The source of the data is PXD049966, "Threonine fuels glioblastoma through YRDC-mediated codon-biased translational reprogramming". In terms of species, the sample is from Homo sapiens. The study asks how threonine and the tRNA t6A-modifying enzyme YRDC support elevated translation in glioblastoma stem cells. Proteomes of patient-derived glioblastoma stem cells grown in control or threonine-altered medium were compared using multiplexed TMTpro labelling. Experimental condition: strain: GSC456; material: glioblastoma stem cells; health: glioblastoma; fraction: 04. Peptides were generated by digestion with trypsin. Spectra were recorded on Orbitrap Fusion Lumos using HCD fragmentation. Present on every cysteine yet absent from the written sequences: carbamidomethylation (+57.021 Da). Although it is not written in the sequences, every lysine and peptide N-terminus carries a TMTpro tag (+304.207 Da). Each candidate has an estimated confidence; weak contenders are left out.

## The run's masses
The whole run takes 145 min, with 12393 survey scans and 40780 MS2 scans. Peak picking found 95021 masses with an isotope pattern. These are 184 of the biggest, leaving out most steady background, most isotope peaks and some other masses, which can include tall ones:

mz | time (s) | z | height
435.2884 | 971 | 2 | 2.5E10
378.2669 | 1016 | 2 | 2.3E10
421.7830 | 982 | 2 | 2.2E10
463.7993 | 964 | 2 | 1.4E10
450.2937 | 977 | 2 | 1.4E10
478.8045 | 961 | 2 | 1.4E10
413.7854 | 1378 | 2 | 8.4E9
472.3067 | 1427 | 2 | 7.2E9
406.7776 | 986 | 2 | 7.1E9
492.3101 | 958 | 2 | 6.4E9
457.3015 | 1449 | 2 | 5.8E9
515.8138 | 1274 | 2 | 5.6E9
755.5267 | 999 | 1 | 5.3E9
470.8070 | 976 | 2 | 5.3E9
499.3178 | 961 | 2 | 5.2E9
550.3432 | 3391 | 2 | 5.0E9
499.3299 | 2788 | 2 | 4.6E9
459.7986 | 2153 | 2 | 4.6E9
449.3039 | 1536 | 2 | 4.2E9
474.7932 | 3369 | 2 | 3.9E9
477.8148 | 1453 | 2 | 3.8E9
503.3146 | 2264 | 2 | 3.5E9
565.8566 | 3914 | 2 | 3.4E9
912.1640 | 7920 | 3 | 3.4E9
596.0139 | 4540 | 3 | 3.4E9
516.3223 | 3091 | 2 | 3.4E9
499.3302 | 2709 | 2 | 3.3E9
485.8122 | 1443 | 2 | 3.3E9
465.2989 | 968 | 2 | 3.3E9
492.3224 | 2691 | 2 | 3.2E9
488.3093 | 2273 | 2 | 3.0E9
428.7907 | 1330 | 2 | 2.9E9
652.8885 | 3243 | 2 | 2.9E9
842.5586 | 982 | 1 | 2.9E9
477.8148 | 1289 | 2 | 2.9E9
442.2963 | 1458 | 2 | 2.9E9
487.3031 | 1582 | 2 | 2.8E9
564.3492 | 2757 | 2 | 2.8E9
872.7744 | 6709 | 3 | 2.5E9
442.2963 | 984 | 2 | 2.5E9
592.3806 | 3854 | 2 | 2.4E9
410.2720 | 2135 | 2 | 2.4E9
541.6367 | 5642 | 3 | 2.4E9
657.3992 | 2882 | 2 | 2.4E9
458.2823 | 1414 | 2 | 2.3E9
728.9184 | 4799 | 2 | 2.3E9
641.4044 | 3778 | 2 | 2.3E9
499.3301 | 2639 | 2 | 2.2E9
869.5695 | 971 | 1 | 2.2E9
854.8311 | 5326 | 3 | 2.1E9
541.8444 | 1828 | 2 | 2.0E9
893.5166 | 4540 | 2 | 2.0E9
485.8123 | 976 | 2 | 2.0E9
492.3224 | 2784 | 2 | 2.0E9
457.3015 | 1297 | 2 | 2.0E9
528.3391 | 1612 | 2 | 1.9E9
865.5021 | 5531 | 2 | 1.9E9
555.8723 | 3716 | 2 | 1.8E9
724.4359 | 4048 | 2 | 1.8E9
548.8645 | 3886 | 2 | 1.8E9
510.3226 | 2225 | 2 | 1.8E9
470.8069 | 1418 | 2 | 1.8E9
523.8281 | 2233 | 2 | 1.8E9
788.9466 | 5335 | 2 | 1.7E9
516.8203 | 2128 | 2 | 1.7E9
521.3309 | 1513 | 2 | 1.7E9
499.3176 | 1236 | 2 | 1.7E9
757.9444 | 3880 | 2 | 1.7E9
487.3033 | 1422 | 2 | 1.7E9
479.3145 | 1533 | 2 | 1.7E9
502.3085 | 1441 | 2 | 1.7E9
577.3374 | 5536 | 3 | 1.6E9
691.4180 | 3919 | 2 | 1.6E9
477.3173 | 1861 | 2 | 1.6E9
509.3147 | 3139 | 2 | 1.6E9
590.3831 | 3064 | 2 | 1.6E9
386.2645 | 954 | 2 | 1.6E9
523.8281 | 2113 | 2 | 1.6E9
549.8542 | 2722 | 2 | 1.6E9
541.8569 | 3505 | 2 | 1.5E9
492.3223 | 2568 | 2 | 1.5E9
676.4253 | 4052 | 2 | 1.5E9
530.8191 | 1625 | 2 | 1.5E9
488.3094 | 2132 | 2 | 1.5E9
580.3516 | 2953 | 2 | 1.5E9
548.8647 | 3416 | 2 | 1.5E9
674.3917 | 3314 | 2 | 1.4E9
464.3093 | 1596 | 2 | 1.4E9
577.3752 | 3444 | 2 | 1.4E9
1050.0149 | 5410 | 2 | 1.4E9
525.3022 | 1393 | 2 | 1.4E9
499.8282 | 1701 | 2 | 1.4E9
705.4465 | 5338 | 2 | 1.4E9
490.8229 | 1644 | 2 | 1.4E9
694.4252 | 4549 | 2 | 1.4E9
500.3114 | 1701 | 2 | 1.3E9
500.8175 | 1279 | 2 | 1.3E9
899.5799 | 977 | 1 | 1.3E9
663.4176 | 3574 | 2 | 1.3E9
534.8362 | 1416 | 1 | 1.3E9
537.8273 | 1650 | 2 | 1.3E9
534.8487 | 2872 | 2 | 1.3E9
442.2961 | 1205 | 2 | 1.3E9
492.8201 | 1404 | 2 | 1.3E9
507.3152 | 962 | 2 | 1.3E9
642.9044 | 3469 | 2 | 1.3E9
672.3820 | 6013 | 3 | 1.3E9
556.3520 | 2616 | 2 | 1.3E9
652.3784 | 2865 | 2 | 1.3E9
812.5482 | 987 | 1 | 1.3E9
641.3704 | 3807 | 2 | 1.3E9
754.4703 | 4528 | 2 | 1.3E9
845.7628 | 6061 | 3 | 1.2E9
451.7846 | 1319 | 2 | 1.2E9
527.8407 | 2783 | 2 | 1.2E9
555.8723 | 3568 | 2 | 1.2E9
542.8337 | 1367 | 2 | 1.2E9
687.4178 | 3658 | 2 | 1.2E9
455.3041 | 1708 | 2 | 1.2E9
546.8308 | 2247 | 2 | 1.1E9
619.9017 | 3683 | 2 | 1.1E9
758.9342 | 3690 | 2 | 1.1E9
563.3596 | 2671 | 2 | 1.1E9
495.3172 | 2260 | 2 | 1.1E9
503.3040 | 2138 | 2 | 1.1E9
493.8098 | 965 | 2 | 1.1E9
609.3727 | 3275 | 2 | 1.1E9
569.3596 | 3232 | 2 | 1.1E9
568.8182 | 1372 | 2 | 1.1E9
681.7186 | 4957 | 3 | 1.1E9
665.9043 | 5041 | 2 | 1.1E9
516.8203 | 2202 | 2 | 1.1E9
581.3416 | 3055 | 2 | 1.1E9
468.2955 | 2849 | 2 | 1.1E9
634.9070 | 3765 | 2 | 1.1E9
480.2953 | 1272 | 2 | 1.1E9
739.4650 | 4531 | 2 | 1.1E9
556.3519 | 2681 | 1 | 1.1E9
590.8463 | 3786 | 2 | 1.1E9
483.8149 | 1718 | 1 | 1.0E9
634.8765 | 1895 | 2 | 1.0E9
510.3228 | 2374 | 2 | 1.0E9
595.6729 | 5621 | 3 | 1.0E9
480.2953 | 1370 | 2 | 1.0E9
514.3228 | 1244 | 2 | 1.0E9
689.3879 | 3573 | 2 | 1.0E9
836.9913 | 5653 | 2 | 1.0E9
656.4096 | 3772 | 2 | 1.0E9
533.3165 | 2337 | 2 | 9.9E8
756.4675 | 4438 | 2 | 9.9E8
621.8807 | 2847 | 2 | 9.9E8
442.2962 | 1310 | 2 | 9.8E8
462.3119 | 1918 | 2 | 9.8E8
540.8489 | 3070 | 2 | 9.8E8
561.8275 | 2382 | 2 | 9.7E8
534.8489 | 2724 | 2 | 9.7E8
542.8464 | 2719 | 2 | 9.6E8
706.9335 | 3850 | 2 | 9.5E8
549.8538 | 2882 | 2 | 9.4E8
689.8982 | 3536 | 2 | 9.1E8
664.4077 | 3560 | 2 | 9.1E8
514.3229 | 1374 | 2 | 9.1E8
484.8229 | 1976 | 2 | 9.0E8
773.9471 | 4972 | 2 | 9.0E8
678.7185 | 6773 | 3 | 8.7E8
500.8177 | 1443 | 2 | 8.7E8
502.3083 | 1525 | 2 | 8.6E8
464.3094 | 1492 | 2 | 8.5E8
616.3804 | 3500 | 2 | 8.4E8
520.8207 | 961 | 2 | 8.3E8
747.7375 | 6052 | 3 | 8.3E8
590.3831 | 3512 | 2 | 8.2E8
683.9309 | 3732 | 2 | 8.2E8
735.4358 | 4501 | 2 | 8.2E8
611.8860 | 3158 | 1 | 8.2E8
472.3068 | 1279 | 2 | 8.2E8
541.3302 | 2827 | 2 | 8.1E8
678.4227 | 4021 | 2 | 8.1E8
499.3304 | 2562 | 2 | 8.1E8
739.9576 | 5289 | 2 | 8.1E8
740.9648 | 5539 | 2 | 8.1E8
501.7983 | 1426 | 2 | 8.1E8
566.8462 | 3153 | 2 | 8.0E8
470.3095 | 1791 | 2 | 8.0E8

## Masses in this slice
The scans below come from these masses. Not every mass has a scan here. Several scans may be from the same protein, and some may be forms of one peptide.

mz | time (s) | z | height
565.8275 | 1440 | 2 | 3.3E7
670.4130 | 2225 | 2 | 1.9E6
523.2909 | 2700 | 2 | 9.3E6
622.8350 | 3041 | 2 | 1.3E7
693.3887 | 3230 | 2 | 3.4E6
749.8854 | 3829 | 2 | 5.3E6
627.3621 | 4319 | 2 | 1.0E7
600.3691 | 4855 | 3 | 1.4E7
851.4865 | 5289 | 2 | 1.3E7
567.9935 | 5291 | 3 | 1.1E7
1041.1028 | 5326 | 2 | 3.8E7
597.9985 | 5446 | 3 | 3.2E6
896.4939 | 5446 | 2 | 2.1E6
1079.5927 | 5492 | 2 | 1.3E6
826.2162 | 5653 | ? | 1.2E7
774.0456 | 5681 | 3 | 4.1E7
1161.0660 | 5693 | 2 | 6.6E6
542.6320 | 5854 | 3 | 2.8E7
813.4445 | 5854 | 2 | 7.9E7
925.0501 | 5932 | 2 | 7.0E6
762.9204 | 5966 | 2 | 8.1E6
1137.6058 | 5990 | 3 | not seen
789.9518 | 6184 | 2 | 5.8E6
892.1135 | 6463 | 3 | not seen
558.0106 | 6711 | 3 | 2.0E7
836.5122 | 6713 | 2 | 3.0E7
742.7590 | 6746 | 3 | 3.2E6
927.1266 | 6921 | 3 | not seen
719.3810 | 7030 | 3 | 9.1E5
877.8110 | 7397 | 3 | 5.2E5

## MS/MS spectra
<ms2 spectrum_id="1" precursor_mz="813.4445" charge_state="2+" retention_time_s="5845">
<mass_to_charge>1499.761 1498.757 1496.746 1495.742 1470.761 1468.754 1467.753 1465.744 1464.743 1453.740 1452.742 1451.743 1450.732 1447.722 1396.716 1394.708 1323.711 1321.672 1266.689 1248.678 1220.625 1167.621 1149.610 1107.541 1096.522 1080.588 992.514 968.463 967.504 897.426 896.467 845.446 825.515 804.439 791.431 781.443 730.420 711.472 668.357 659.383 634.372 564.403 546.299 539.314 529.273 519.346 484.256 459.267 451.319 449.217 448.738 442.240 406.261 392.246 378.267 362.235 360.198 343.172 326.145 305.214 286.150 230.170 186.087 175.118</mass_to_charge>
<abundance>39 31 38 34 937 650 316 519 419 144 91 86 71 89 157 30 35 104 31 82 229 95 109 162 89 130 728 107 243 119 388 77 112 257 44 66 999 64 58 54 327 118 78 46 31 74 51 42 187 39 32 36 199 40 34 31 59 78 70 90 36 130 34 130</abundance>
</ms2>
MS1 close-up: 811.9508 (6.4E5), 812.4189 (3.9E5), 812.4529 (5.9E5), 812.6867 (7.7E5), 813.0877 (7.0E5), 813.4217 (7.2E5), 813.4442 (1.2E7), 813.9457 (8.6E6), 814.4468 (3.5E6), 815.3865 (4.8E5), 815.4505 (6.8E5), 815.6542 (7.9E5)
Suggested sequence: TLDFDALSVGQR [near certain, 99%]
Source protein: Isoform LCRMP-4 of Dihydropyrimidinase-related protein 3 (DPYSL3, Q14195-2)
Fragment ions: y1 +R = 175.118, y3 +GQ = 360.198, y4 +V = 459.267, y5 +S = 546.299, y6 +L = 659.383, y7 +A = 730.420, y8 +D = 845.446, y9 +F = 992.514, y10 +D = 1107.541, y11 +L = 1220.625, b1 +T = 406.261, b2 +L = 519.346, b3 +D = 634.372, b4 +F = 781.443, b5 +D = 896.467, b6 +A = 967.504, b7 +L = 1080.588, b8 +S = 1167.621, b9 +V = 1266.689, b10 +G = 1323.711, y2-NH3 = 286.150, y3-NH3 = 343.172, y4-NH3 = 442.240, y5-NH3 = 529.273, b8-H2O = 1149.610, b9-H2O = 1248.678, a1 = 378.267, p-H2O²⁺ = 804.439, internal GQ = 186.087, cleaved tag = 305.214

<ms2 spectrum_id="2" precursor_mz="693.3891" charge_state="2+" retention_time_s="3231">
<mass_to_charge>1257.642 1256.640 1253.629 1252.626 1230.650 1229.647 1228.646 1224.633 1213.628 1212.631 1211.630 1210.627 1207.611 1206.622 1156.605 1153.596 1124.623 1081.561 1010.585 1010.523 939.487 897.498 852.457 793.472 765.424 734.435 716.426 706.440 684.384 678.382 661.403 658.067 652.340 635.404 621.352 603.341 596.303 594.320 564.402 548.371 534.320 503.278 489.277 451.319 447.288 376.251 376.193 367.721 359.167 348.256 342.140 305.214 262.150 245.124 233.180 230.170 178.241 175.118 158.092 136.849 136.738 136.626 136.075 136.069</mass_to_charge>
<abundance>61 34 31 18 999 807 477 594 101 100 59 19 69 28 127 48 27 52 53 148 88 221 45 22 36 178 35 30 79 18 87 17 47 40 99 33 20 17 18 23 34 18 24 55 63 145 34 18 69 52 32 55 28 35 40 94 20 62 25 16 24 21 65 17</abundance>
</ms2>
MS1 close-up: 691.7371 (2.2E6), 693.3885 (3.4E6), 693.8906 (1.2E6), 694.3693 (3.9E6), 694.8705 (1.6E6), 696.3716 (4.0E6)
Suggested sequence: AASSIYINSR [near certain, 99%]
Source protein: Calpain-5 (CAPN5, O15484)
Fragment ions: y1 +R = 175.118, y2 +S = 262.150, y3 +N = 376.193, y4 +I = 489.277, y5 +Y = 652.340, y6 +I = 765.424, y7 +S = 852.457, y8 +S = 939.487, y9 +A = 1010.523, b1 +A = 376.251, b2 +A = 447.288, b3 +S = 534.320, b4 +S = 621.352, b5 +I = 734.435, b6 +Y = 897.498, b7 +I = 1010.585, b8 +N = 1124.623, y1-NH3 = 158.092, y2-NH3 = 245.124, y3-NH3 = 359.167, b4-H2O = 603.341, b5-H2O = 716.426, a1 = 348.256, a5 = 706.440, p-H2O²⁺ = 684.384, imm Y = 136.075, cleaved tag = 305.214

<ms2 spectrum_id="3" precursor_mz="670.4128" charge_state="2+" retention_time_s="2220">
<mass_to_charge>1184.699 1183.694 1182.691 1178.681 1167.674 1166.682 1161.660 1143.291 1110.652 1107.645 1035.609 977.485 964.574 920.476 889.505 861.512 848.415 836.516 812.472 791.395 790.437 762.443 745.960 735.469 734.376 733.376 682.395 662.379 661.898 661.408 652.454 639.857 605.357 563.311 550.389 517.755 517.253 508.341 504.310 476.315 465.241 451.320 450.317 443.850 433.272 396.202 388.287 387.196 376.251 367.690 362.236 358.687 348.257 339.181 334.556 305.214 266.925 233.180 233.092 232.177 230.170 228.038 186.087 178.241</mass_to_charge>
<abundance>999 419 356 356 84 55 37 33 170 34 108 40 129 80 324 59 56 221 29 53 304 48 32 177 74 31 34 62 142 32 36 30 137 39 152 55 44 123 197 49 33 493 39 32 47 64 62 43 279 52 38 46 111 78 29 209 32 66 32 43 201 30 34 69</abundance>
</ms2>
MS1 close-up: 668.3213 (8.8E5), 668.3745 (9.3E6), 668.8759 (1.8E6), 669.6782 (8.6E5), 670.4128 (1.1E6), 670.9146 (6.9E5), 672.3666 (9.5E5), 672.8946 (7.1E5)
Suggested sequence: AQTGQVK [near certain, 99%]
Source protein: Multidrug resistance-associated protein 1 (ABCC1, P33527)
Fragment ions: y1 +K = 451.320, y2 +V = 550.389, y4 +GQ = 735.469, y5 +T = 836.516, y6 +Q = 964.574, b1 +A = 376.251, b2 +Q = 504.310, b3 +T = 605.357, b4 +G = 662.379, b5 +Q = 790.437, b6 +V = 889.505, a1 = 348.257, a2 = 476.315, a5 = 762.443, a6 = 861.512, p-H2O²⁺ = 661.408, p-NH3²⁺ = 661.898, cleaved tag = 305.214

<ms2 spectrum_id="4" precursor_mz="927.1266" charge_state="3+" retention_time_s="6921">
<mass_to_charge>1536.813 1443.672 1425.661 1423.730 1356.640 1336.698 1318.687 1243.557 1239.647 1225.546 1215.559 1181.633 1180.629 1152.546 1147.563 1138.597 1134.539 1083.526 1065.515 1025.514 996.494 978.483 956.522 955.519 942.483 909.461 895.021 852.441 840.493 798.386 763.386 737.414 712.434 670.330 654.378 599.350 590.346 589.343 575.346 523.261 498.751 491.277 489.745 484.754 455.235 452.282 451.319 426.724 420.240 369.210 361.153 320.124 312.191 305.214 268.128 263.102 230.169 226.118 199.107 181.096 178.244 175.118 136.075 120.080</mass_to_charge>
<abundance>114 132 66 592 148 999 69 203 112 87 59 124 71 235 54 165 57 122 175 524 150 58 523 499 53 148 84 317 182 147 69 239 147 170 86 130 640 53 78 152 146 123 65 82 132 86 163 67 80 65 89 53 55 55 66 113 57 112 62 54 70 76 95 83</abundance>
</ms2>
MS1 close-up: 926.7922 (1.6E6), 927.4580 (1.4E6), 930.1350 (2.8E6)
Suggested sequence: DAVFDGSSCISPTIVQQFGYQR [near certain, 99%]
Source protein: RAF proto-oncogene serine/threonine-protein kinase (RAF1, P04049)
Fragment ions: y1 +R = 175.118, y4 +GYQ = 523.261, y5 +F = 670.330, y6 +Q = 798.386, y8 +VQ = 1025.514, y9 +I = 1138.597, y10 +T = 1239.647, y11 +P = 1336.698, y12 +S = 1423.730, y13 +I = 1536.813, b1 +D = 420.240, b2 +A = 491.277, b3 +V = 590.346, b4 +F = 737.414, b5 +D = 852.441, b6 +G = 909.461, b7 +S = 996.494, b8 +S = 1083.526, b9 +C = 1243.557, b10 +I = 1356.640, b11 +S = 1443.672, y11-H2O = 1318.687, b7-H2O = 978.483, b8-H2O = 1065.515, b9-H2O = 1225.546, b11-H2O = 1425.661, a9 = 1215.559, internal PT-H2O = 181.096, internal PT = 199.107, internal FD = 263.102, internal PTI = 312.191, internal FDG = 320.124, internal SCI = 361.153, imm F = 120.080, imm Y = 136.075, cleaved tag = 305.214

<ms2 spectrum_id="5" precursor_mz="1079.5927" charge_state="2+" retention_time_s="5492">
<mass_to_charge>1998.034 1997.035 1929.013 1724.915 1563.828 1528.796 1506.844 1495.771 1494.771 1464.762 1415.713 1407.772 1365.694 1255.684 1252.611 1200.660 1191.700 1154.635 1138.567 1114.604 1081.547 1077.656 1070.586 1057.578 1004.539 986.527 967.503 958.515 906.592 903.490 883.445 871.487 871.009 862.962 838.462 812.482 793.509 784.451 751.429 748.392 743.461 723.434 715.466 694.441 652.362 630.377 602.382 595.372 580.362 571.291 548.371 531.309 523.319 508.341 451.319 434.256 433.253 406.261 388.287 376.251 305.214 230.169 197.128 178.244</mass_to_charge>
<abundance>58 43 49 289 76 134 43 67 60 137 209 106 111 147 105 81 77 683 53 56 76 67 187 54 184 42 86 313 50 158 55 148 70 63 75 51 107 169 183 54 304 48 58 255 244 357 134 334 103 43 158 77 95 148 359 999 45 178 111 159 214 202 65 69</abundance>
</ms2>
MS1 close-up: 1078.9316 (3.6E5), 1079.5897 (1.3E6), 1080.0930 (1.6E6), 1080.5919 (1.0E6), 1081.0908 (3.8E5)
Suggested sequence: EPVICTPVSSGFEK [near certain, 99%]
Source protein: Gem-associated protein 5 (GEMIN5, Q8TEQ6)
Fragment ions: y1 +K = 451.319, y2 +E = 580.362, y4 +GF = 784.451, y5 +S = 871.487, y6 +S = 958.515, y7 +V = 1057.578, y8 +P = 1154.635, y9 +T = 1255.684, y10 +C = 1415.713, y11 +I = 1528.796, y13 +PV = 1724.915, y13²⁺ = 862.962, b1 +E = 434.256, b2 +P = 531.309, b3 +V = 630.377, b4 +I = 743.461, b5 +C = 903.490, b6 +T = 1004.539, b8 +PV = 1200.660, b6-H2O = 986.527, a1 = 406.261, a3 = 602.382, a4 = 715.466, p-H2O²⁺ = 1070.586, internal PV = 197.128, internal PVICT = 571.291, cleaved tag = 305.214

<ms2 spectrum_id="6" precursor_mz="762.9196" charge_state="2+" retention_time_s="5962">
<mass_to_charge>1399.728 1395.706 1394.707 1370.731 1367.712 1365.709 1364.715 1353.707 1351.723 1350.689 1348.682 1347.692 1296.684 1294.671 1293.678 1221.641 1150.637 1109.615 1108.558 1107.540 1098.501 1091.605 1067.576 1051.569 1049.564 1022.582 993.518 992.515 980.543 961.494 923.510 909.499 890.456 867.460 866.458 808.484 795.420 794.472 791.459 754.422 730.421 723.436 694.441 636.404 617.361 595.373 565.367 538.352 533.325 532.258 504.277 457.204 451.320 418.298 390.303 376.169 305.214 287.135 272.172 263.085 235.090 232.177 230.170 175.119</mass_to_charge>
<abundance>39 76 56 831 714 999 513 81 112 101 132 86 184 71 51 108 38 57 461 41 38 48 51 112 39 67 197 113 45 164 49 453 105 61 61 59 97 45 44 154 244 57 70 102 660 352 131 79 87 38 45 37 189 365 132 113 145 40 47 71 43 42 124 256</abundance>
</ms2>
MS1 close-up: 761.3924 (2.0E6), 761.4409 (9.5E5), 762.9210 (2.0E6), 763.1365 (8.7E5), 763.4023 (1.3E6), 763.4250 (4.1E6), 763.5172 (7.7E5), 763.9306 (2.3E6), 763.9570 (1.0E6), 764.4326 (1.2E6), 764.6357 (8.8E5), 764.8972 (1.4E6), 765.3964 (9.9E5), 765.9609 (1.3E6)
Relative to scan 1, the neutral mass is about 101.05 Da lighter. Recurring here: that scan's y1, y7, y9 and y10. Shifted by that mass: that scan's b2 to 418.298 (b1 here), b3 to 533.325 (b2 here), b5 to 795.420 (b4 here), b6 to 866.458 (b5 here).
Suggested sequence: LDFDALSVGQR [near certain, 99%]
Source protein: Isoform LCRMP-4 of Dihydropyrimidinase-related protein 3 (DPYSL3, Q14195-2)
Fragment ions: y1 +R = 175.119, y7 = 730.421, y9 +FD = 992.515, y10 +D = 1107.540, b1 +L = 418.298, b2 +D = 533.325, b4 +FD = 795.420, b5 +A = 866.458, a1 = 390.303, cleaved tag = 305.214, b5 iso1 = 867.460

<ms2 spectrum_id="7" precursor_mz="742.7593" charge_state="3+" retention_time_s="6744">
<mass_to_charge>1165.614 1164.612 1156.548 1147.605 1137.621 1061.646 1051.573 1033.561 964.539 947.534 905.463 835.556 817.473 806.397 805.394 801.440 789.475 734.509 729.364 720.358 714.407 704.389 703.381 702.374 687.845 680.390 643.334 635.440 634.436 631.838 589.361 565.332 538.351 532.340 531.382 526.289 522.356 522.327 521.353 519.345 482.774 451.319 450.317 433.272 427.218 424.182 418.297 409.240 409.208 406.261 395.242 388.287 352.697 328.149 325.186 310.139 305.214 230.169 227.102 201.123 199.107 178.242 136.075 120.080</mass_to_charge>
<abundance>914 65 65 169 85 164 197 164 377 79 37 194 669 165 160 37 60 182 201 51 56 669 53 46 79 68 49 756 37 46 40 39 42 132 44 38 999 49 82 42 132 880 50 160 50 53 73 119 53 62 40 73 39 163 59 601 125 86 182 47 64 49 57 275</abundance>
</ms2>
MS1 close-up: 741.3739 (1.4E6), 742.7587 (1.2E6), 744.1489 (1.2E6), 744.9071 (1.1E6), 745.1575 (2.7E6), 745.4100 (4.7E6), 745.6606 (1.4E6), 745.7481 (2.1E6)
Suggested sequence: QVGDIFSNPETVLAK [near certain, 99%]
Source protein: Exocyst complex component 5 (EXOC5, O00471)
Fragment ions: y1 +K = 451.319, y2 +A = 522.356, y3 +L = 635.440, y4 +V = 734.509, y5 +T = 835.556, y7 +PE = 1061.646, b1 +Q = 433.272, b2 +V = 532.340, b3 +G = 589.361, b4 +D = 704.389, b5 +I = 817.473, b6 +F = 964.539, b7 +S = 1051.573, b8 +N = 1165.614, y7-H2O²⁺ = 522.327, b7-H2O = 1033.561, b8-H2O = 1147.605, a5 = 789.475, a8 = 1137.621, internal PE-CO = 199.107, internal TV = 201.123, internal PE = 227.102, internal PET-H2O = 310.139, internal PET = 328.149, internal PETV = 427.218, imm F = 120.080, cleaved tag = 305.214

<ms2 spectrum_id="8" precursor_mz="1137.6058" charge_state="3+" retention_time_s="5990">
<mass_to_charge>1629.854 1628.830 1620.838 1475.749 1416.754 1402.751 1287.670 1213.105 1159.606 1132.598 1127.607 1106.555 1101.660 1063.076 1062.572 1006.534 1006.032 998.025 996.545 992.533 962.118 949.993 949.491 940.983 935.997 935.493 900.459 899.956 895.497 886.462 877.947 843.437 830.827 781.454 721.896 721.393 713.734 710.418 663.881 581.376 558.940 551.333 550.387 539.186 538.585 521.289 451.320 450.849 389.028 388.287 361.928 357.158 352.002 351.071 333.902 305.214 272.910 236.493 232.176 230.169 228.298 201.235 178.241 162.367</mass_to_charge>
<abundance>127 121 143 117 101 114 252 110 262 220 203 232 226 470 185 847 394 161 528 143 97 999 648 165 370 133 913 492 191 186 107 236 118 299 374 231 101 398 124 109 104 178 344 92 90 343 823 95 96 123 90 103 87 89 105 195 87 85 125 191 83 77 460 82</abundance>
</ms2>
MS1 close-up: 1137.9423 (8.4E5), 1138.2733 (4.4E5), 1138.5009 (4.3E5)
Suggested sequence: TDFKPEDENNVLIQYTNACVK [near certain, 99%]
Source protein: Exocyst complex component 5 (EXOC5, O00471)
Fragment ions: y1 +K = 451.320, y2 +V = 550.387, y3 +C = 710.418, y4 +A = 781.454, y5 +N = 895.497, y6 +T = 996.545, y7 +Y = 1159.606, y8 +Q = 1287.670, b2 +TD = 521.289, b6²⁺ = 663.881, b7²⁺ +D = 721.393, b10²⁺ +ENN = 899.956, b11²⁺ +V = 949.491, b12²⁺ +L = 1006.032, b13²⁺ +I = 1062.572, b11-NH3²⁺ = 940.983, cleaved tag = 305.214, b7²⁺ iso1 = 721.896, b10²⁺ iso1 = 900.459, b11²⁺ iso1 = 949.993, b12²⁺ iso1 = 1006.534

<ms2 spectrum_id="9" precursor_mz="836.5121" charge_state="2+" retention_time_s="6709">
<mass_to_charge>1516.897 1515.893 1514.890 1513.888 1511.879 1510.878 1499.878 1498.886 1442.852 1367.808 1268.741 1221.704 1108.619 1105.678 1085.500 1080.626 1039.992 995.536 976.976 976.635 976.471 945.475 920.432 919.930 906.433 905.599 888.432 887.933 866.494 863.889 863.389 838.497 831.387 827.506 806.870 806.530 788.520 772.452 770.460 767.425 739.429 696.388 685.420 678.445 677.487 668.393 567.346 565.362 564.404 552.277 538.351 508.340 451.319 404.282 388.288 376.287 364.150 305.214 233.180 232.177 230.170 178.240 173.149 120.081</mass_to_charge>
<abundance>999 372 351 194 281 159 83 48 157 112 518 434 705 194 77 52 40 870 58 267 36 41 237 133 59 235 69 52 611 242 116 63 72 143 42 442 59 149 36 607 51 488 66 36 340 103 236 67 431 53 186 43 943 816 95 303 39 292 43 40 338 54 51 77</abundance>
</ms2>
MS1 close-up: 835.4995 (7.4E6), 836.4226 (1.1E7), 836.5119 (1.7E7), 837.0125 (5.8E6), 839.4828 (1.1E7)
Suggested sequence: VYEAVELLK [near certain, 99%]
Source protein: Gem-associated protein 5 (GEMIN5, Q8TEQ6)
Fragment ions: y1 +K = 451.319, y2 +L = 564.404, y3 +L = 677.487, y4 +E = 806.530, y5 +V = 905.599, y6 +A = 976.635, y7 +E = 1105.678, y8 +Y = 1268.741, b1 +V = 404.282, b2 +Y = 567.346, b3 +E = 696.388, b4 +A = 767.425, b5 +V = 866.494, b6 +E = 995.536, b7 +L = 1108.619, b8 +L = 1221.704, y4-H2O = 788.520, a1 = 376.287, a3 = 668.393, a4 = 739.429, a5 = 838.497, a7 = 1080.626, p-H2O²⁺ = 827.506, internal YEA = 364.150, cleaved tag = 305.214

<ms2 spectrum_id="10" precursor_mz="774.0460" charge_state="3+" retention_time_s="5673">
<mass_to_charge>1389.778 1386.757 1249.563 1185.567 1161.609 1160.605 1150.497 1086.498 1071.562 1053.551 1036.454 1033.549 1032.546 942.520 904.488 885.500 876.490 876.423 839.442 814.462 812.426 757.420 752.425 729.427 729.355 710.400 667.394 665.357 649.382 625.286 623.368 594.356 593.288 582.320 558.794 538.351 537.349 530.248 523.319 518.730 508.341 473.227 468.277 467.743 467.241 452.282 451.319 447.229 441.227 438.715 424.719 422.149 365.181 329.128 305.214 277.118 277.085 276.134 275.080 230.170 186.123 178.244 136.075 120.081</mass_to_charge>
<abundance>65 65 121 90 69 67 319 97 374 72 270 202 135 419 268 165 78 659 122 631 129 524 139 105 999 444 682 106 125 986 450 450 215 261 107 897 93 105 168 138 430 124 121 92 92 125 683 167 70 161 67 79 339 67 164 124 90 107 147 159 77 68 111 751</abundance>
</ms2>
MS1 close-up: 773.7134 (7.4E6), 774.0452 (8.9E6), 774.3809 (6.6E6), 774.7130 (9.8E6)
Suggested sequence: YGGM[Oxidation]FCNVEGAFESK [near certain, 99%]
Source protein: Isoform LCRMP-4 of Dihydropyrimidinase-related protein 3 (DPYSL3, Q14195-2)
Fragment ions: y1 +K = 451.319, y2 +S = 538.351, y3 +E = 667.394, y4 +F = 814.462, y5 +A = 885.500, y6 +G = 942.520, y7 +E = 1071.562, b1 +Y = 468.277, b3 +GG = 582.320, b4 +M[Oxidation] = 729.355, b5 +F = 876.423, b6 +C = 1036.454, b7 +N = 1150.497, b8 +V = 1249.563, y3-H2O = 649.382, y7-H2O = 1053.551, b4-CH4SO = 665.357, b5-CH4SO = 812.426, b7-CH4SO = 1086.498, b8-CH4SO = 1185.567, internal CN = 275.080, internal GAF = 276.134, internal FE = 277.118, internal FCN = 422.149, imm F = 120.081, imm Y = 136.075, cleaved tag = 305.214

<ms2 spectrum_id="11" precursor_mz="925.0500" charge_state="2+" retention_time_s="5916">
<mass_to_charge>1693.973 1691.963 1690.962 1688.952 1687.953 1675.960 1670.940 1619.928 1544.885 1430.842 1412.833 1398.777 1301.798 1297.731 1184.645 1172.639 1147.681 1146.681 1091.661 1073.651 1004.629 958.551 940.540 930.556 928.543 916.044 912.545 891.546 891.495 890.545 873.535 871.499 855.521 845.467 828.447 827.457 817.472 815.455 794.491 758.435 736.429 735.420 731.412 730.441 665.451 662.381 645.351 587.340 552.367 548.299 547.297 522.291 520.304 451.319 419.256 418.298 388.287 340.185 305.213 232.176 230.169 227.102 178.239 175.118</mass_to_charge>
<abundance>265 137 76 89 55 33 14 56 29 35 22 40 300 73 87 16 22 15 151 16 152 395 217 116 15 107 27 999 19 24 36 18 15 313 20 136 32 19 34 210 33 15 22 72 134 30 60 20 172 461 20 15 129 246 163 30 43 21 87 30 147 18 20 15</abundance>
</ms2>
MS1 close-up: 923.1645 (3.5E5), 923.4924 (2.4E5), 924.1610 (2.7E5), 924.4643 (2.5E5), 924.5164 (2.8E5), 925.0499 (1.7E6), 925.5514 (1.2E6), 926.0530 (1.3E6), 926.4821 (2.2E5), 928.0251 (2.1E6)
Suggested sequence: NEPLSLPELTK [near certain, 99%]
Source protein: Gem-associated protein 5 (GEMIN5, Q8TEQ6)
Fragment ions: y1 +K = 451.319, y2 +T = 552.367, y3 +L = 665.451, y4 +E = 794.491, y5 +P = 891.546, y6 +L = 1004.629, y7 +S = 1091.661, y9 +PL = 1301.798, y10 +E = 1430.842, b1 +N = 419.256, b2 +E = 548.299, b3 +P = 645.351, b4 +L = 758.435, b5 +S = 845.467, b6 +L = 958.551, b8 +PE = 1184.645, b9 +L = 1297.731, b10 +T = 1398.777, y5-H2O = 873.535, y7-H2O = 1073.651, y10-H2O = 1412.833, b5-H2O = 827.457, b5-NH3 = 828.447, b6-H2O = 940.540, a2 = 520.304, a4 = 730.441, a5 = 817.472, a6 = 930.556, p-H2O²⁺ = 916.044, internal EP = 227.102, internal EPL = 340.185, cleaved tag = 305.213

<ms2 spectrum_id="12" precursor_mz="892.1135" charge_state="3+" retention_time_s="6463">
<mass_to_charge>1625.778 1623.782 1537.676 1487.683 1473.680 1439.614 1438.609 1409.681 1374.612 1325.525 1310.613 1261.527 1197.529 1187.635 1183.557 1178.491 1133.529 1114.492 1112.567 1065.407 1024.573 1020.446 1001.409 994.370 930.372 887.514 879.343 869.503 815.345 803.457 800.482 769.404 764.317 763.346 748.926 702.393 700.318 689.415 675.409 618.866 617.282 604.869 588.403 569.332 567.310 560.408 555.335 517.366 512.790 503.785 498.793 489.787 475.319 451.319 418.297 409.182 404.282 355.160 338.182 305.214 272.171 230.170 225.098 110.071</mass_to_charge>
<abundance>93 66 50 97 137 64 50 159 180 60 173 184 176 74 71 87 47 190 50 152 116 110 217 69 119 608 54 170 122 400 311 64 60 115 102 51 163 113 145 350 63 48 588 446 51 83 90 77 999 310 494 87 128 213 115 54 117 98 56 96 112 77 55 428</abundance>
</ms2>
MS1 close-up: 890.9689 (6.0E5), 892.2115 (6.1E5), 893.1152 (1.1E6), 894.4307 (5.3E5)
Suggested sequence: LGIPDSHIVLM[Oxidation]LADDM[Oxidation]ACNPR [near certain, 99%]
Source protein: GPI-anchor transamidase (PIGK, Q92643)
Fragment ions: y2 +PR = 272.171, y5 +ACN = 617.282, y6 +M[Oxidation] = 764.317, y7 +D = 879.343, y8 +D = 994.370, y9 +A = 1065.407, y10 +L = 1178.491, y11 +M[Oxidation] = 1325.525, y12 +L = 1438.609, y13 +V = 1537.676, b1 +L = 418.297, b2 +G = 475.319, b3 +I = 588.403, b5 +PD = 800.482, b6 +S = 887.514, b7 +H = 1024.573, b7²⁺ = 512.790, b8²⁺ +I = 569.332, b9²⁺ +V = 618.866, b10²⁺ +L = 675.409, b11²⁺ +M[Oxidation] = 748.926, y6-CH4SO = 700.318, y7-CH4SO = 815.345, y8-CH4SO = 930.372, y9-CH4SO = 1001.409, y10-CH4SO = 1114.492, y11-CH4SO = 1261.527, y12-CH4SO = 1374.612, y13-CH4SO = 1473.680, b6-H2O = 869.503, b7-H2O²⁺ = 503.785, a3 = 560.408, internal SH = 225.098, internal SHI = 338.182, imm H = 110.071, cleaved tag = 305.214, y12 iso1 = 1439.614

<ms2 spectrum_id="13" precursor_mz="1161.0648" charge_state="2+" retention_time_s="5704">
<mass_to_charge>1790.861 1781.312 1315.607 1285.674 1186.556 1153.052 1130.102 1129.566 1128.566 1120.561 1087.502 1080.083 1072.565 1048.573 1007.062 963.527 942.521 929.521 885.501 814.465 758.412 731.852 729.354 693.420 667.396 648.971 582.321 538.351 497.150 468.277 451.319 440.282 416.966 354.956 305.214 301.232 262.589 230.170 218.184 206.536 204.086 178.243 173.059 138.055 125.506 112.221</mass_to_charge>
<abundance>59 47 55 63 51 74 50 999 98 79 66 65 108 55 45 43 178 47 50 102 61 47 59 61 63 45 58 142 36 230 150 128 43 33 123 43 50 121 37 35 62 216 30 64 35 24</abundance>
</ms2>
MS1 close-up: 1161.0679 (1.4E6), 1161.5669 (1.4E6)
Suggested sequence: YGGM[Oxidation]FCNVEGAFESK picked at isotope +1 [near certain, 98%]
Source protein: Isoform LCRMP-4 of Dihydropyrimidinase-related protein 3 (DPYSL3, Q14195-2)
Fragment ions: y1 +K = 451.319, y2 +S = 538.351, y3 +E = 667.396, y4 +F = 814.465, y5 +A = 885.501, y6 +G = 942.521, b1 +Y = 468.277, b3 +GG = 582.321, b4 +M[Oxidation] = 729.354, a1 = 440.282, p-CH4SO²⁺ = 1128.566, cleaved tag = 305.214

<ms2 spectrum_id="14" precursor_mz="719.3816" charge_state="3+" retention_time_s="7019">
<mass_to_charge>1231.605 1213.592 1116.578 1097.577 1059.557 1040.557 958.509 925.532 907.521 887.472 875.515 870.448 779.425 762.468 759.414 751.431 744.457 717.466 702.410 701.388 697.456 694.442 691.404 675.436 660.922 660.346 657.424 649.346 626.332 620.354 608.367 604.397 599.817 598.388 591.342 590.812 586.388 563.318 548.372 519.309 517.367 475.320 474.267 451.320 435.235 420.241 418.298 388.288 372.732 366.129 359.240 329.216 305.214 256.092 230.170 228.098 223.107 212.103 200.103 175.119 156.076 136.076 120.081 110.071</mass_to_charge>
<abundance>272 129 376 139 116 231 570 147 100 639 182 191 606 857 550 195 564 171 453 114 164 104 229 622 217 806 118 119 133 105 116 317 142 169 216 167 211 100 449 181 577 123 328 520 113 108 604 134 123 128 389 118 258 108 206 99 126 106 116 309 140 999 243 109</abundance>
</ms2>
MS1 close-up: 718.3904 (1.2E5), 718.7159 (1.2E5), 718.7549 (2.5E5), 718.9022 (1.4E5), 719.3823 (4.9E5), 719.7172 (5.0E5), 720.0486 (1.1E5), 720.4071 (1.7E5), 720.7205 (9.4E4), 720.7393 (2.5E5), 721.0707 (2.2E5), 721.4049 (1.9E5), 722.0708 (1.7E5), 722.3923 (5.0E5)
Suggested sequence: LVSASYDGTAQVWDALR [near certain, 99%]
Source protein: Gem-associated protein 5 (GEMIN5, Q8TEQ6)
Fragment ions: y1 +R = 175.119, y3 +AL = 359.240, y4 +D = 474.267, y5 +W = 660.346, y6 +V = 759.414, y7 +Q = 887.472, y8 +A = 958.509, y9 +T = 1059.557, y10 +G = 1116.578, y11 +D = 1231.605, b1 +L = 418.298, b2 +V = 517.367, b3 +S = 604.397, b4 +A = 675.436, b5 +S = 762.468, b6 +Y = 925.532, b7 +D = 1040.557, b8 +G = 1097.577, y7-NH3 = 870.448, y7-H2O²⁺ = 435.235, y11-H2O = 1213.592, b3-H2O = 586.388, b4-H2O = 657.424, b5-H2O = 744.457, b6-H2O = 907.521, internal AQ = 200.103, internal SYD = 366.129, imm Y = 136.076, cleaved tag = 305.214

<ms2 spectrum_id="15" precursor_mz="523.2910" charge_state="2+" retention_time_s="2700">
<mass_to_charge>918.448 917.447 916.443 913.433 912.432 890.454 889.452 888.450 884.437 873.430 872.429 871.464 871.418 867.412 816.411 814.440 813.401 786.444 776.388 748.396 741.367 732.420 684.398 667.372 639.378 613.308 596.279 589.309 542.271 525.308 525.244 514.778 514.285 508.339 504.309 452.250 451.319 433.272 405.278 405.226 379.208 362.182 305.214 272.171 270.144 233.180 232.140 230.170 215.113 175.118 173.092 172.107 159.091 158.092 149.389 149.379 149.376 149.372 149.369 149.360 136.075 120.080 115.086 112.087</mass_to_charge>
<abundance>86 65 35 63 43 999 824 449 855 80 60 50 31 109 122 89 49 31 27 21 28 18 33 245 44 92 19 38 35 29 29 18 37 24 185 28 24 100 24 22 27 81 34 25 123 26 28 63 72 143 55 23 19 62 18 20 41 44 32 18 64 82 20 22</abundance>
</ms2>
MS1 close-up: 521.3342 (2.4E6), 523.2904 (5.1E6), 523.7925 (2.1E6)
Suggested sequence: GAAYGFR [toss-up, 45%]; GAAYFGR [toss-up, 40%]
Two adjacent residues could be the other way round.
Source protein: Formin-like protein 1 (FMNL1, O95466), if the peptide is right
Fragment ions, assuming the first: y1 +R = 175.118, y3 +GF = 379.208, y4 +Y = 542.271, y5 +A = 613.308, b2 +GA = 433.272, b3 +A = 504.309, b4 +Y = 667.372, b6 +GF = 871.464, y1-NH3 = 158.092, y3-NH3 = 362.182, y4-NH3 = 525.244, y5-NH3 = 596.279, a2 = 405.278, a4 = 639.378, p-H2O²⁺ = 514.285, p-NH3²⁺ = 514.778, imm R-NH3 = 112.087, imm F = 120.080, imm Y = 136.075, cleaved tag = 305.214

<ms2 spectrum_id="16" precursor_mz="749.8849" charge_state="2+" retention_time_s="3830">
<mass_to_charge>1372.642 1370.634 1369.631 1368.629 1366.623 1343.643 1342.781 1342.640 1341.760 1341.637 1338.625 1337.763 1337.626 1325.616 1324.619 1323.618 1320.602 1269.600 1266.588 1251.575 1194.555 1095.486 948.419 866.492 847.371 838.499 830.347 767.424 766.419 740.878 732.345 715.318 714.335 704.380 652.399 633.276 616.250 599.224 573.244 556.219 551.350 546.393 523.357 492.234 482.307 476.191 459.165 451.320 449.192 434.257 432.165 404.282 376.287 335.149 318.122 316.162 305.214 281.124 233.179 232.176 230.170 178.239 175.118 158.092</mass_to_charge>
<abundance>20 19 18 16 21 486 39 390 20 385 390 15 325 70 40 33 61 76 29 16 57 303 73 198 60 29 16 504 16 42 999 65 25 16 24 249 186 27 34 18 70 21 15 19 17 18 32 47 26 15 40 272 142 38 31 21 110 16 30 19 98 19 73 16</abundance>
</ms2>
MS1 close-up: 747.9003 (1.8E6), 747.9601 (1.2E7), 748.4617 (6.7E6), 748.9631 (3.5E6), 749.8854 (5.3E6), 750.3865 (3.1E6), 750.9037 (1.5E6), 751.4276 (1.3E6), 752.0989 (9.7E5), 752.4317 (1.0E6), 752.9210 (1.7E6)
Suggested sequence: VFTDVPSNCR [near certain, 99%]
Source protein: Calpain-5 (CAPN5, O15484)
Fragment ions: y1 +R = 175.118, y2 +C = 335.149, y3 +N = 449.192, y5 +PS = 633.276, y6 +V = 732.345, y7 +D = 847.371, y8 +T = 948.419, y9 +F = 1095.486, b1 +V = 404.282, b2 +F = 551.350, b3 +T = 652.399, b4 +D = 767.424, b5 +V = 866.492, y1-NH3 = 158.092, y2-NH3 = 318.122, y3-NH3 = 432.165, y5-NH3 = 616.250, y6-H2O = 714.335, y6-NH3 = 715.318, y7-NH3 = 830.347, a1 = 376.287, a2 = 523.357, a5 = 838.499, p-H2O²⁺ = 740.878, internal PSNC = 459.165, cleaved tag = 305.214

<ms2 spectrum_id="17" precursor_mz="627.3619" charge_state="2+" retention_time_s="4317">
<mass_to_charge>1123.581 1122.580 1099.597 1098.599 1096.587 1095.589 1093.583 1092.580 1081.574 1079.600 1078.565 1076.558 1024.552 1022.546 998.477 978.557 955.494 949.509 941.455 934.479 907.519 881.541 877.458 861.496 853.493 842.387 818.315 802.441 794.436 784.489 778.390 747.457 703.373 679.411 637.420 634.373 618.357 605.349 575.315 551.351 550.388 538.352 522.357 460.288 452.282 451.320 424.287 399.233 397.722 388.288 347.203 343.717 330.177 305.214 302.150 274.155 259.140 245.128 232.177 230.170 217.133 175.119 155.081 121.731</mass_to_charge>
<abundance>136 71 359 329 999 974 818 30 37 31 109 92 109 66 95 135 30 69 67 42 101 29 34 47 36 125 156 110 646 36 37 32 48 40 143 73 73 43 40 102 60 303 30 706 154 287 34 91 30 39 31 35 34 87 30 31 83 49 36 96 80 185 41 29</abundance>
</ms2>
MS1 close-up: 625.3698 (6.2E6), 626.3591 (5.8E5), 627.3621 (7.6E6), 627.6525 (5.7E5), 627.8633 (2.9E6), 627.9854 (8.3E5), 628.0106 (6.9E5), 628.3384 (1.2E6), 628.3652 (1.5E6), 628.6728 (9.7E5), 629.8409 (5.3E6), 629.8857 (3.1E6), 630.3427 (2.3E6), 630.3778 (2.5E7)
Suggested sequence: FVQDATIR [likely, 80%]; FVQDAITR [long shot, 10%]
Two adjacent residues could be the other way round.
Source protein: Sodium channel and clathrin linker 1 (SCLT1, Q96NL6), if the peptide is right
Fragment ions, assuming the first: y1 +R = 175.119, y4 +ATI = 460.288, y5 +D = 575.315, y6 +Q = 703.373, y7 +V = 802.441, b1 +F = 452.282, b2 +V = 551.351, b3 +Q = 679.411, b4 +D = 794.436, b7 +ATI = 1079.600, a1 = 424.287, p-H2O²⁺ = 618.357, cleaved tag = 305.214

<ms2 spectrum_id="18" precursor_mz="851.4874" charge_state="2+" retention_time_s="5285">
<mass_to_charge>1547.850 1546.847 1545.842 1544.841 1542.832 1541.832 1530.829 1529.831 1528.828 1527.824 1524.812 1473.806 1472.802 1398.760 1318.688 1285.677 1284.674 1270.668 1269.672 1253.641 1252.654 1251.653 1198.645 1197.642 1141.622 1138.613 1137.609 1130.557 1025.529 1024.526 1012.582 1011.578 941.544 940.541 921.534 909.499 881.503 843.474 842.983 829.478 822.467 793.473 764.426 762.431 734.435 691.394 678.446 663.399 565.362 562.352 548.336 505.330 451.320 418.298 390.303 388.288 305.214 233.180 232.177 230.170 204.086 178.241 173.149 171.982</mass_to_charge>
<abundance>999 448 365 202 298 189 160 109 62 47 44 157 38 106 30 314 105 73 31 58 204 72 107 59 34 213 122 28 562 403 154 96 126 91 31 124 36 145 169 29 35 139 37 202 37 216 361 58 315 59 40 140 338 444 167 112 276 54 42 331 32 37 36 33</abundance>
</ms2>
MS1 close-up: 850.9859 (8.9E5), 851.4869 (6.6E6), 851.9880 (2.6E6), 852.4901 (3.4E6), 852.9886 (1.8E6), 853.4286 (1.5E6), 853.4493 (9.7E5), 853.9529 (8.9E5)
Suggested sequence: LSGEAFDINK [near certain, 99%]
Source protein: Gem-associated protein 5 (GEMIN5, Q8TEQ6)
Fragment ions: y1 +K = 451.320, y2 +N = 565.362, y3 +I = 678.446, y4 +D = 793.473, y5 +F = 940.541, y6 +A = 1011.578, y8 +GE = 1197.642, y9 +S = 1284.674, b1 +L = 418.298, b2 +S = 505.330, b3 +G = 562.352, b4 +E = 691.394, b5 +A = 762.431, b6 +F = 909.499, b7 +D = 1024.526, b8 +I = 1137.609, b9 +N = 1251.653, y2-NH3 = 548.336, a1 = 390.303, a4 = 663.399, a5 = 734.435, a6 = 881.503, cleaved tag = 305.214

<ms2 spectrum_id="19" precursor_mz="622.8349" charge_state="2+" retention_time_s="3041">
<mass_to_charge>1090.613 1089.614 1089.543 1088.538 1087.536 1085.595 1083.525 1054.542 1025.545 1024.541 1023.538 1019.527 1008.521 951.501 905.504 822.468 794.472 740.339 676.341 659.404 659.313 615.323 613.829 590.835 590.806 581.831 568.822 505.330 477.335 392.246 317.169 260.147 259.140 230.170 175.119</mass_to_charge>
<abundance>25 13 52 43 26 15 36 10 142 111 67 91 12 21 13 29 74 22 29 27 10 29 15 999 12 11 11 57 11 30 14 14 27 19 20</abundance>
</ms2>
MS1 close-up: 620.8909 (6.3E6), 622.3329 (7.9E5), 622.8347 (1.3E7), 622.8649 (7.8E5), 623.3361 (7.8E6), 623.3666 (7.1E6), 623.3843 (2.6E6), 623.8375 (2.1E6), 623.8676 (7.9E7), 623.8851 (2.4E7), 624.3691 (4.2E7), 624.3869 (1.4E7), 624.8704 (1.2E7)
Suggested sequence: SLPGYM[Oxidation]TR [very likely, 90%]
Source protein: Isocitrate dehydrogenase [NAD] subunit beta, mitochondrial (IDH3B, O43837)
Fragment ions: y1 +R = 175.119, y6 = 740.339, b1 +S = 392.246, b2 +L = 505.330, b4 +PG = 659.404, b5 +Y = 822.468, y2-NH3 = 259.140, y6-CH4SO = 676.341, b6-CH4SO = 905.504, b6-H2O = 951.501, a2 = 477.335, a5 = 794.472, p-CH4SO²⁺ = 590.835, p-H2O²⁺ = 613.829

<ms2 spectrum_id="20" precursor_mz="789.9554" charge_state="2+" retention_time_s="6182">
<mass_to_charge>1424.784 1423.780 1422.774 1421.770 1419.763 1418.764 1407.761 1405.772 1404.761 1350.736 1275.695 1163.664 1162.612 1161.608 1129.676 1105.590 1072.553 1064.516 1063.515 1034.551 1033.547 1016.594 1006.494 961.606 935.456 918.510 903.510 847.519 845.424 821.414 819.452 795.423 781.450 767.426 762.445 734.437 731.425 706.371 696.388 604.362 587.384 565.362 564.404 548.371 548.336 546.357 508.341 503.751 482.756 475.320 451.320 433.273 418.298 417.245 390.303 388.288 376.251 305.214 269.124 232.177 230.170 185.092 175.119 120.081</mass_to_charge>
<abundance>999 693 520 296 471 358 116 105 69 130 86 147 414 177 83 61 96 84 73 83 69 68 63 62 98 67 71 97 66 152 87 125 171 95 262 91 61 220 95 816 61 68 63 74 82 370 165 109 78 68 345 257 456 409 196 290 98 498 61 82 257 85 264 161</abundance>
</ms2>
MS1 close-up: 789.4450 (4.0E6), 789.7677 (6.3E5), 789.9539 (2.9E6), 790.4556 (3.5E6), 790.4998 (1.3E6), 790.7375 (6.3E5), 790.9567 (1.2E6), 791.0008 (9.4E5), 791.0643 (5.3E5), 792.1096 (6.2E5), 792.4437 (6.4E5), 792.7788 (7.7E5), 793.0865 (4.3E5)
Suggested sequence: IGASTLLSDIER [near certain, 99%]
Source protein: Deoxyribose-phosphate aldolase (DERA, Q9Y315)
Fragment ions: y1 +R = 175.119, y3 +IE = 417.245, y9 = 1033.547, y11 +GA = 1161.608, b1 +I = 418.298, b2 +G = 475.320, b3 +A = 546.357, b5 +ST = 734.437, b6 +L = 847.519, a1 = 390.303, cleaved tag = 305.214, y9 iso1 = 1034.551

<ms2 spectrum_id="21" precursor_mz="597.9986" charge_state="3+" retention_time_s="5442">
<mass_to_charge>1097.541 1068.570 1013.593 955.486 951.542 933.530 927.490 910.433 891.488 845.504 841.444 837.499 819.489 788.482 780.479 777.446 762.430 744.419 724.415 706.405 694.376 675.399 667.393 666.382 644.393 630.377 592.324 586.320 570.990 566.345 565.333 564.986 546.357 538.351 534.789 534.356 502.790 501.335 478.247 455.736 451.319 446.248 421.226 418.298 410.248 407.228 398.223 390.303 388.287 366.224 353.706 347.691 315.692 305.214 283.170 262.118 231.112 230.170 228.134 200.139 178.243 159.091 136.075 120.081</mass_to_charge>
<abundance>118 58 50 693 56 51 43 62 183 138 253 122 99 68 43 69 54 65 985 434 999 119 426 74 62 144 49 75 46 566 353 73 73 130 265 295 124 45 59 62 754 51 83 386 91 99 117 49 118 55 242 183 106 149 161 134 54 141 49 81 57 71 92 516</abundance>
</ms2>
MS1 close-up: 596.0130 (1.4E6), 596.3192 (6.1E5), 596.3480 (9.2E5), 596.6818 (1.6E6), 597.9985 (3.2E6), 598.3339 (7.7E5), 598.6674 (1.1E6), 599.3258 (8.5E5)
Suggested sequence: LM[Oxidation]EFNLGTDK [near certain, 99%]
Source protein: Exocyst complex component 5 (EXOC5, O00471)
Fragment ions: y1 +K = 451.319, y2 +D = 566.345, y3 +T = 667.393, y4 +G = 724.415, y5 +L = 837.499, y6 +N = 951.542, b1 +L = 418.298, b2 +M[Oxidation] = 565.333, b3 +E = 694.376, b4 +F = 841.444, b5 +N = 955.486, b6 +L = 1068.570, y4-H2O = 706.405, y4-H2O²⁺ = 353.706, y5-H2O = 819.489, y5-H2O²⁺ = 410.248, y6-H2O = 933.530, b2-CH4SO = 501.335, b3-CH4SO = 630.377, b4-CH4SO = 777.446, b5-CH4SO = 891.488, a1 = 390.303, a3 = 666.382, a5 = 927.490, p-NH3³⁺ = 592.324, internal NL-CO = 200.139, internal NL = 228.134, internal FN = 262.118, imm F = 120.081, cleaved tag = 305.214

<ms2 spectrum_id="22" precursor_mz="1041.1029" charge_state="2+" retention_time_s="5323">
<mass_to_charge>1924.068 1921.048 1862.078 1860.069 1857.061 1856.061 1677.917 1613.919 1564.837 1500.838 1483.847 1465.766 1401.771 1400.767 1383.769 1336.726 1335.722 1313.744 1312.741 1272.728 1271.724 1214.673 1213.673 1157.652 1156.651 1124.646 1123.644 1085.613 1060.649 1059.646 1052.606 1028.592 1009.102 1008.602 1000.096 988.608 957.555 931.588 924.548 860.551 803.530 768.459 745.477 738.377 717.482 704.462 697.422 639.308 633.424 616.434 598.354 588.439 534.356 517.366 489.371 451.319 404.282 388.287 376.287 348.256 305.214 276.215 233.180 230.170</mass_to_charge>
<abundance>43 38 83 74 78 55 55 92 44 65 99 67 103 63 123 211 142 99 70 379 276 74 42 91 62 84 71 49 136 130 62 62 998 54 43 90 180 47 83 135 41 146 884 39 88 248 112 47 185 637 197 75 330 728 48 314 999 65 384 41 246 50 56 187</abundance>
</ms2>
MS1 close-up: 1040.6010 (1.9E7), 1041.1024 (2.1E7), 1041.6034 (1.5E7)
Suggested sequence: VLVEPDAGAGVAVM[Oxidation]K picked at isotope +1 [very likely, 90%]
Source protein: Enoyl-CoA delta isomerase 1, mitochondrial (ECI1, P42126)
Fragment ions: y1 +K = 451.319, y2 +M[Oxidation] = 598.354, y3 +V = 697.422, y4 +A = 768.459, y6 +GV = 924.548, y8 +GA = 1052.606, y9 +A = 1123.644, y11 +PD = 1335.722, b1 +V = 404.282, b2 +L = 517.366, b3 +V = 616.434, b4 +E = 745.477, b6 +PD = 957.555, b7 +A = 1028.592, b8 +G = 1085.613, b9 +A = 1156.651, b10 +G = 1213.673, b11 +V = 1312.741, b12 +A = 1383.769, y2-CH4SO = 534.356, y3-CH4SO = 633.424, y4-CH4SO = 704.462, y5-CH4SO = 803.530, y6-CH4SO = 860.551, y7-CH4SO = 931.588, y8-CH4SO = 988.608, y9-CH4SO = 1059.646, y11-CH4SO = 1271.724, y12-CH4SO = 1400.767, a1 = 376.287, a2 = 489.371, a3 = 588.439, a4 = 717.482, p-CH4SO²⁺ = 1008.602, cleaved tag = 305.214, p-CH4SO²⁺ iso1 = 1009.102, y9-CH4SO iso1 = 1060.649, y9 iso1 = 1124.646, b9 iso1 = 1157.652, b10 iso1 = 1214.673, y11-CH4SO iso1 = 1272.728, b11 iso1 = 1313.744, y11 iso1 = 1336.726, y12-CH4SO iso1 = 1401.771

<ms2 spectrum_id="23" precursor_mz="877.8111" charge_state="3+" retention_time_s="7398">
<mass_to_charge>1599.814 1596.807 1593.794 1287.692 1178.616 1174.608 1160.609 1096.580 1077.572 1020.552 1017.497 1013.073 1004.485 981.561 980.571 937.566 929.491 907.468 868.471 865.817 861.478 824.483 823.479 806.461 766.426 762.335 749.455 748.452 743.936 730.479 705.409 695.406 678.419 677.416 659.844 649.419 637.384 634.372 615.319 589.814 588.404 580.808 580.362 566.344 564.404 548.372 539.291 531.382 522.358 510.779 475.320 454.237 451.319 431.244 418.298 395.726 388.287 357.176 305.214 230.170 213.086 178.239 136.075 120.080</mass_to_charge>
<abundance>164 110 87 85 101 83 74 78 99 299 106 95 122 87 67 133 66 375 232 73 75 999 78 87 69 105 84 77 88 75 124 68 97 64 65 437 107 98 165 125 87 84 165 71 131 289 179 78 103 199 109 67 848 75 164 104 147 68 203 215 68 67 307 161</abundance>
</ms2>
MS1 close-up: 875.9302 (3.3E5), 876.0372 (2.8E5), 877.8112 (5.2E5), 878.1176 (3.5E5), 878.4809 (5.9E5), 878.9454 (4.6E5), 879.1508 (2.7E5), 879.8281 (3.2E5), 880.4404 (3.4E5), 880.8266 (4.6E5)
Suggested sequence: GLDTTDIGTCAITAIPFEK [near certain, 98%]
Source protein: Bridge-like lipid transfer protein family member 1 (BLTP1, Q2LD37)
Fragment ions: y1 +K = 451.319, y2 +E = 580.362, y4 +PF = 824.483, y5 +I = 937.566, b2 +GL = 475.320, b6 = 907.468, b7 +I = 1020.552, b8 +G = 1077.572, b9 +T = 1178.616, b9-H2O = 1160.609, imm F = 120.080, cleaved tag = 305.214

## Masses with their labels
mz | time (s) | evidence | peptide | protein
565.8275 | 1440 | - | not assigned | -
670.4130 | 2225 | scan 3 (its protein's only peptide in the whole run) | AQTGQVK | ABCC1 (rests on one peptide)
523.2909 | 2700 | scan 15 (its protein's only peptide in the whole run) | GAAYGFR (only a guess) | FMNL1, if the peptide is right (rests on one peptide)
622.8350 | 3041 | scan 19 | SLPGYM[Oxidation]TR | IDH3B
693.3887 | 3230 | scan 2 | AASSIYINSR | CAPN5
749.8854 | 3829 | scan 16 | VFTDVPSNCR | CAPN5
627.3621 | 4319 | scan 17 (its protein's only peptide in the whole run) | FVQDATIR (uncertain) | SCLT1, if the peptide is right (rests on one peptide)
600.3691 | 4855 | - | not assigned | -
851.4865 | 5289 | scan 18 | LSGEAFDINK | GEMIN5
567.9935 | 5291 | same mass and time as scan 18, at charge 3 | LSGEAFDINK | GEMIN5
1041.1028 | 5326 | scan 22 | VLVEPDAGAGVAVM[Oxidation]K picked at isotope +1 | ECI1
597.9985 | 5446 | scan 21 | LM[Oxidation]EFNLGTDK | EXOC5
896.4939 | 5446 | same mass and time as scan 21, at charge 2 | LM[Oxidation]EFNLGTDK | EXOC5
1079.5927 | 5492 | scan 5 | EPVICTPVSSGFEK | GEMIN5
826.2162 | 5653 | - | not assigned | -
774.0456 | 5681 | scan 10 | YGGM[Oxidation]FCNVEGAFESK | DPYSL3
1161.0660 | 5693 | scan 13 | YGGM[Oxidation]FCNVEGAFESK picked at isotope +1 | DPYSL3
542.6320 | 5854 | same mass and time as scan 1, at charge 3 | TLDFDALSVGQR | DPYSL3
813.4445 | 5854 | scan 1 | TLDFDALSVGQR | DPYSL3
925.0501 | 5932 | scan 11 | NEPLSLPELTK | GEMIN5
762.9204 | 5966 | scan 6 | LDFDALSVGQR | DPYSL3
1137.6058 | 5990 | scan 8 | TDFKPEDENNVLIQYTNACVK | EXOC5
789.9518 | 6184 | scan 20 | IGASTLLSDIER | DERA
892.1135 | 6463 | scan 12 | LGIPDSHIVLM[Oxidation]LADDM[Oxidation]ACNPR | PIGK
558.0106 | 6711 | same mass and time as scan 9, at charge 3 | VYEAVELLK | GEMIN5
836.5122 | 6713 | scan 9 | VYEAVELLK | GEMIN5
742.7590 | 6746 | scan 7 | QVGDIFSNPETVLAK | EXOC5
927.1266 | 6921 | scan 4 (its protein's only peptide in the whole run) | DAVFDGSSCISPTIVQQFGYQR | RAF1 (rests on one peptide)
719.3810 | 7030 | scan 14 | LVSASYDGTAQVWDALR | GEMIN5
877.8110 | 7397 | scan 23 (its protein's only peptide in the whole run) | GLDTTDIGTCAITAIPFEK | BLTP1 (rests on one peptide)

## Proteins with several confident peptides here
- Scans 1, 6, 10 and 13: 3 peptides of Isoform LCRMP-4 of Dihydropyrimidinase-related protein 3 (DPYSL3, Q14195-2). These scans cover residues 34-60 of its 684 residues.
- Scans 2 and 16: 2 peptides of Calpain-5 (CAPN5, O15484). These scans cover residues 446-455 and 487-496 of its 640 residues.
- Scans 5, 9, 11, 14 and 18: 5 peptides of Gem-associated protein 5 (GEMIN5, Q8TEQ6). These scans cover residues 515-524, 655-671, 802-815, 991-999 and 1426-1436 of its 1508 residues.
- Scans 7, 8 and 21: 3 peptides of Exocyst complex component 5 (EXOC5, O00471). These scans cover residues 260-274, 321-330 and 558-578 of its 708 residues.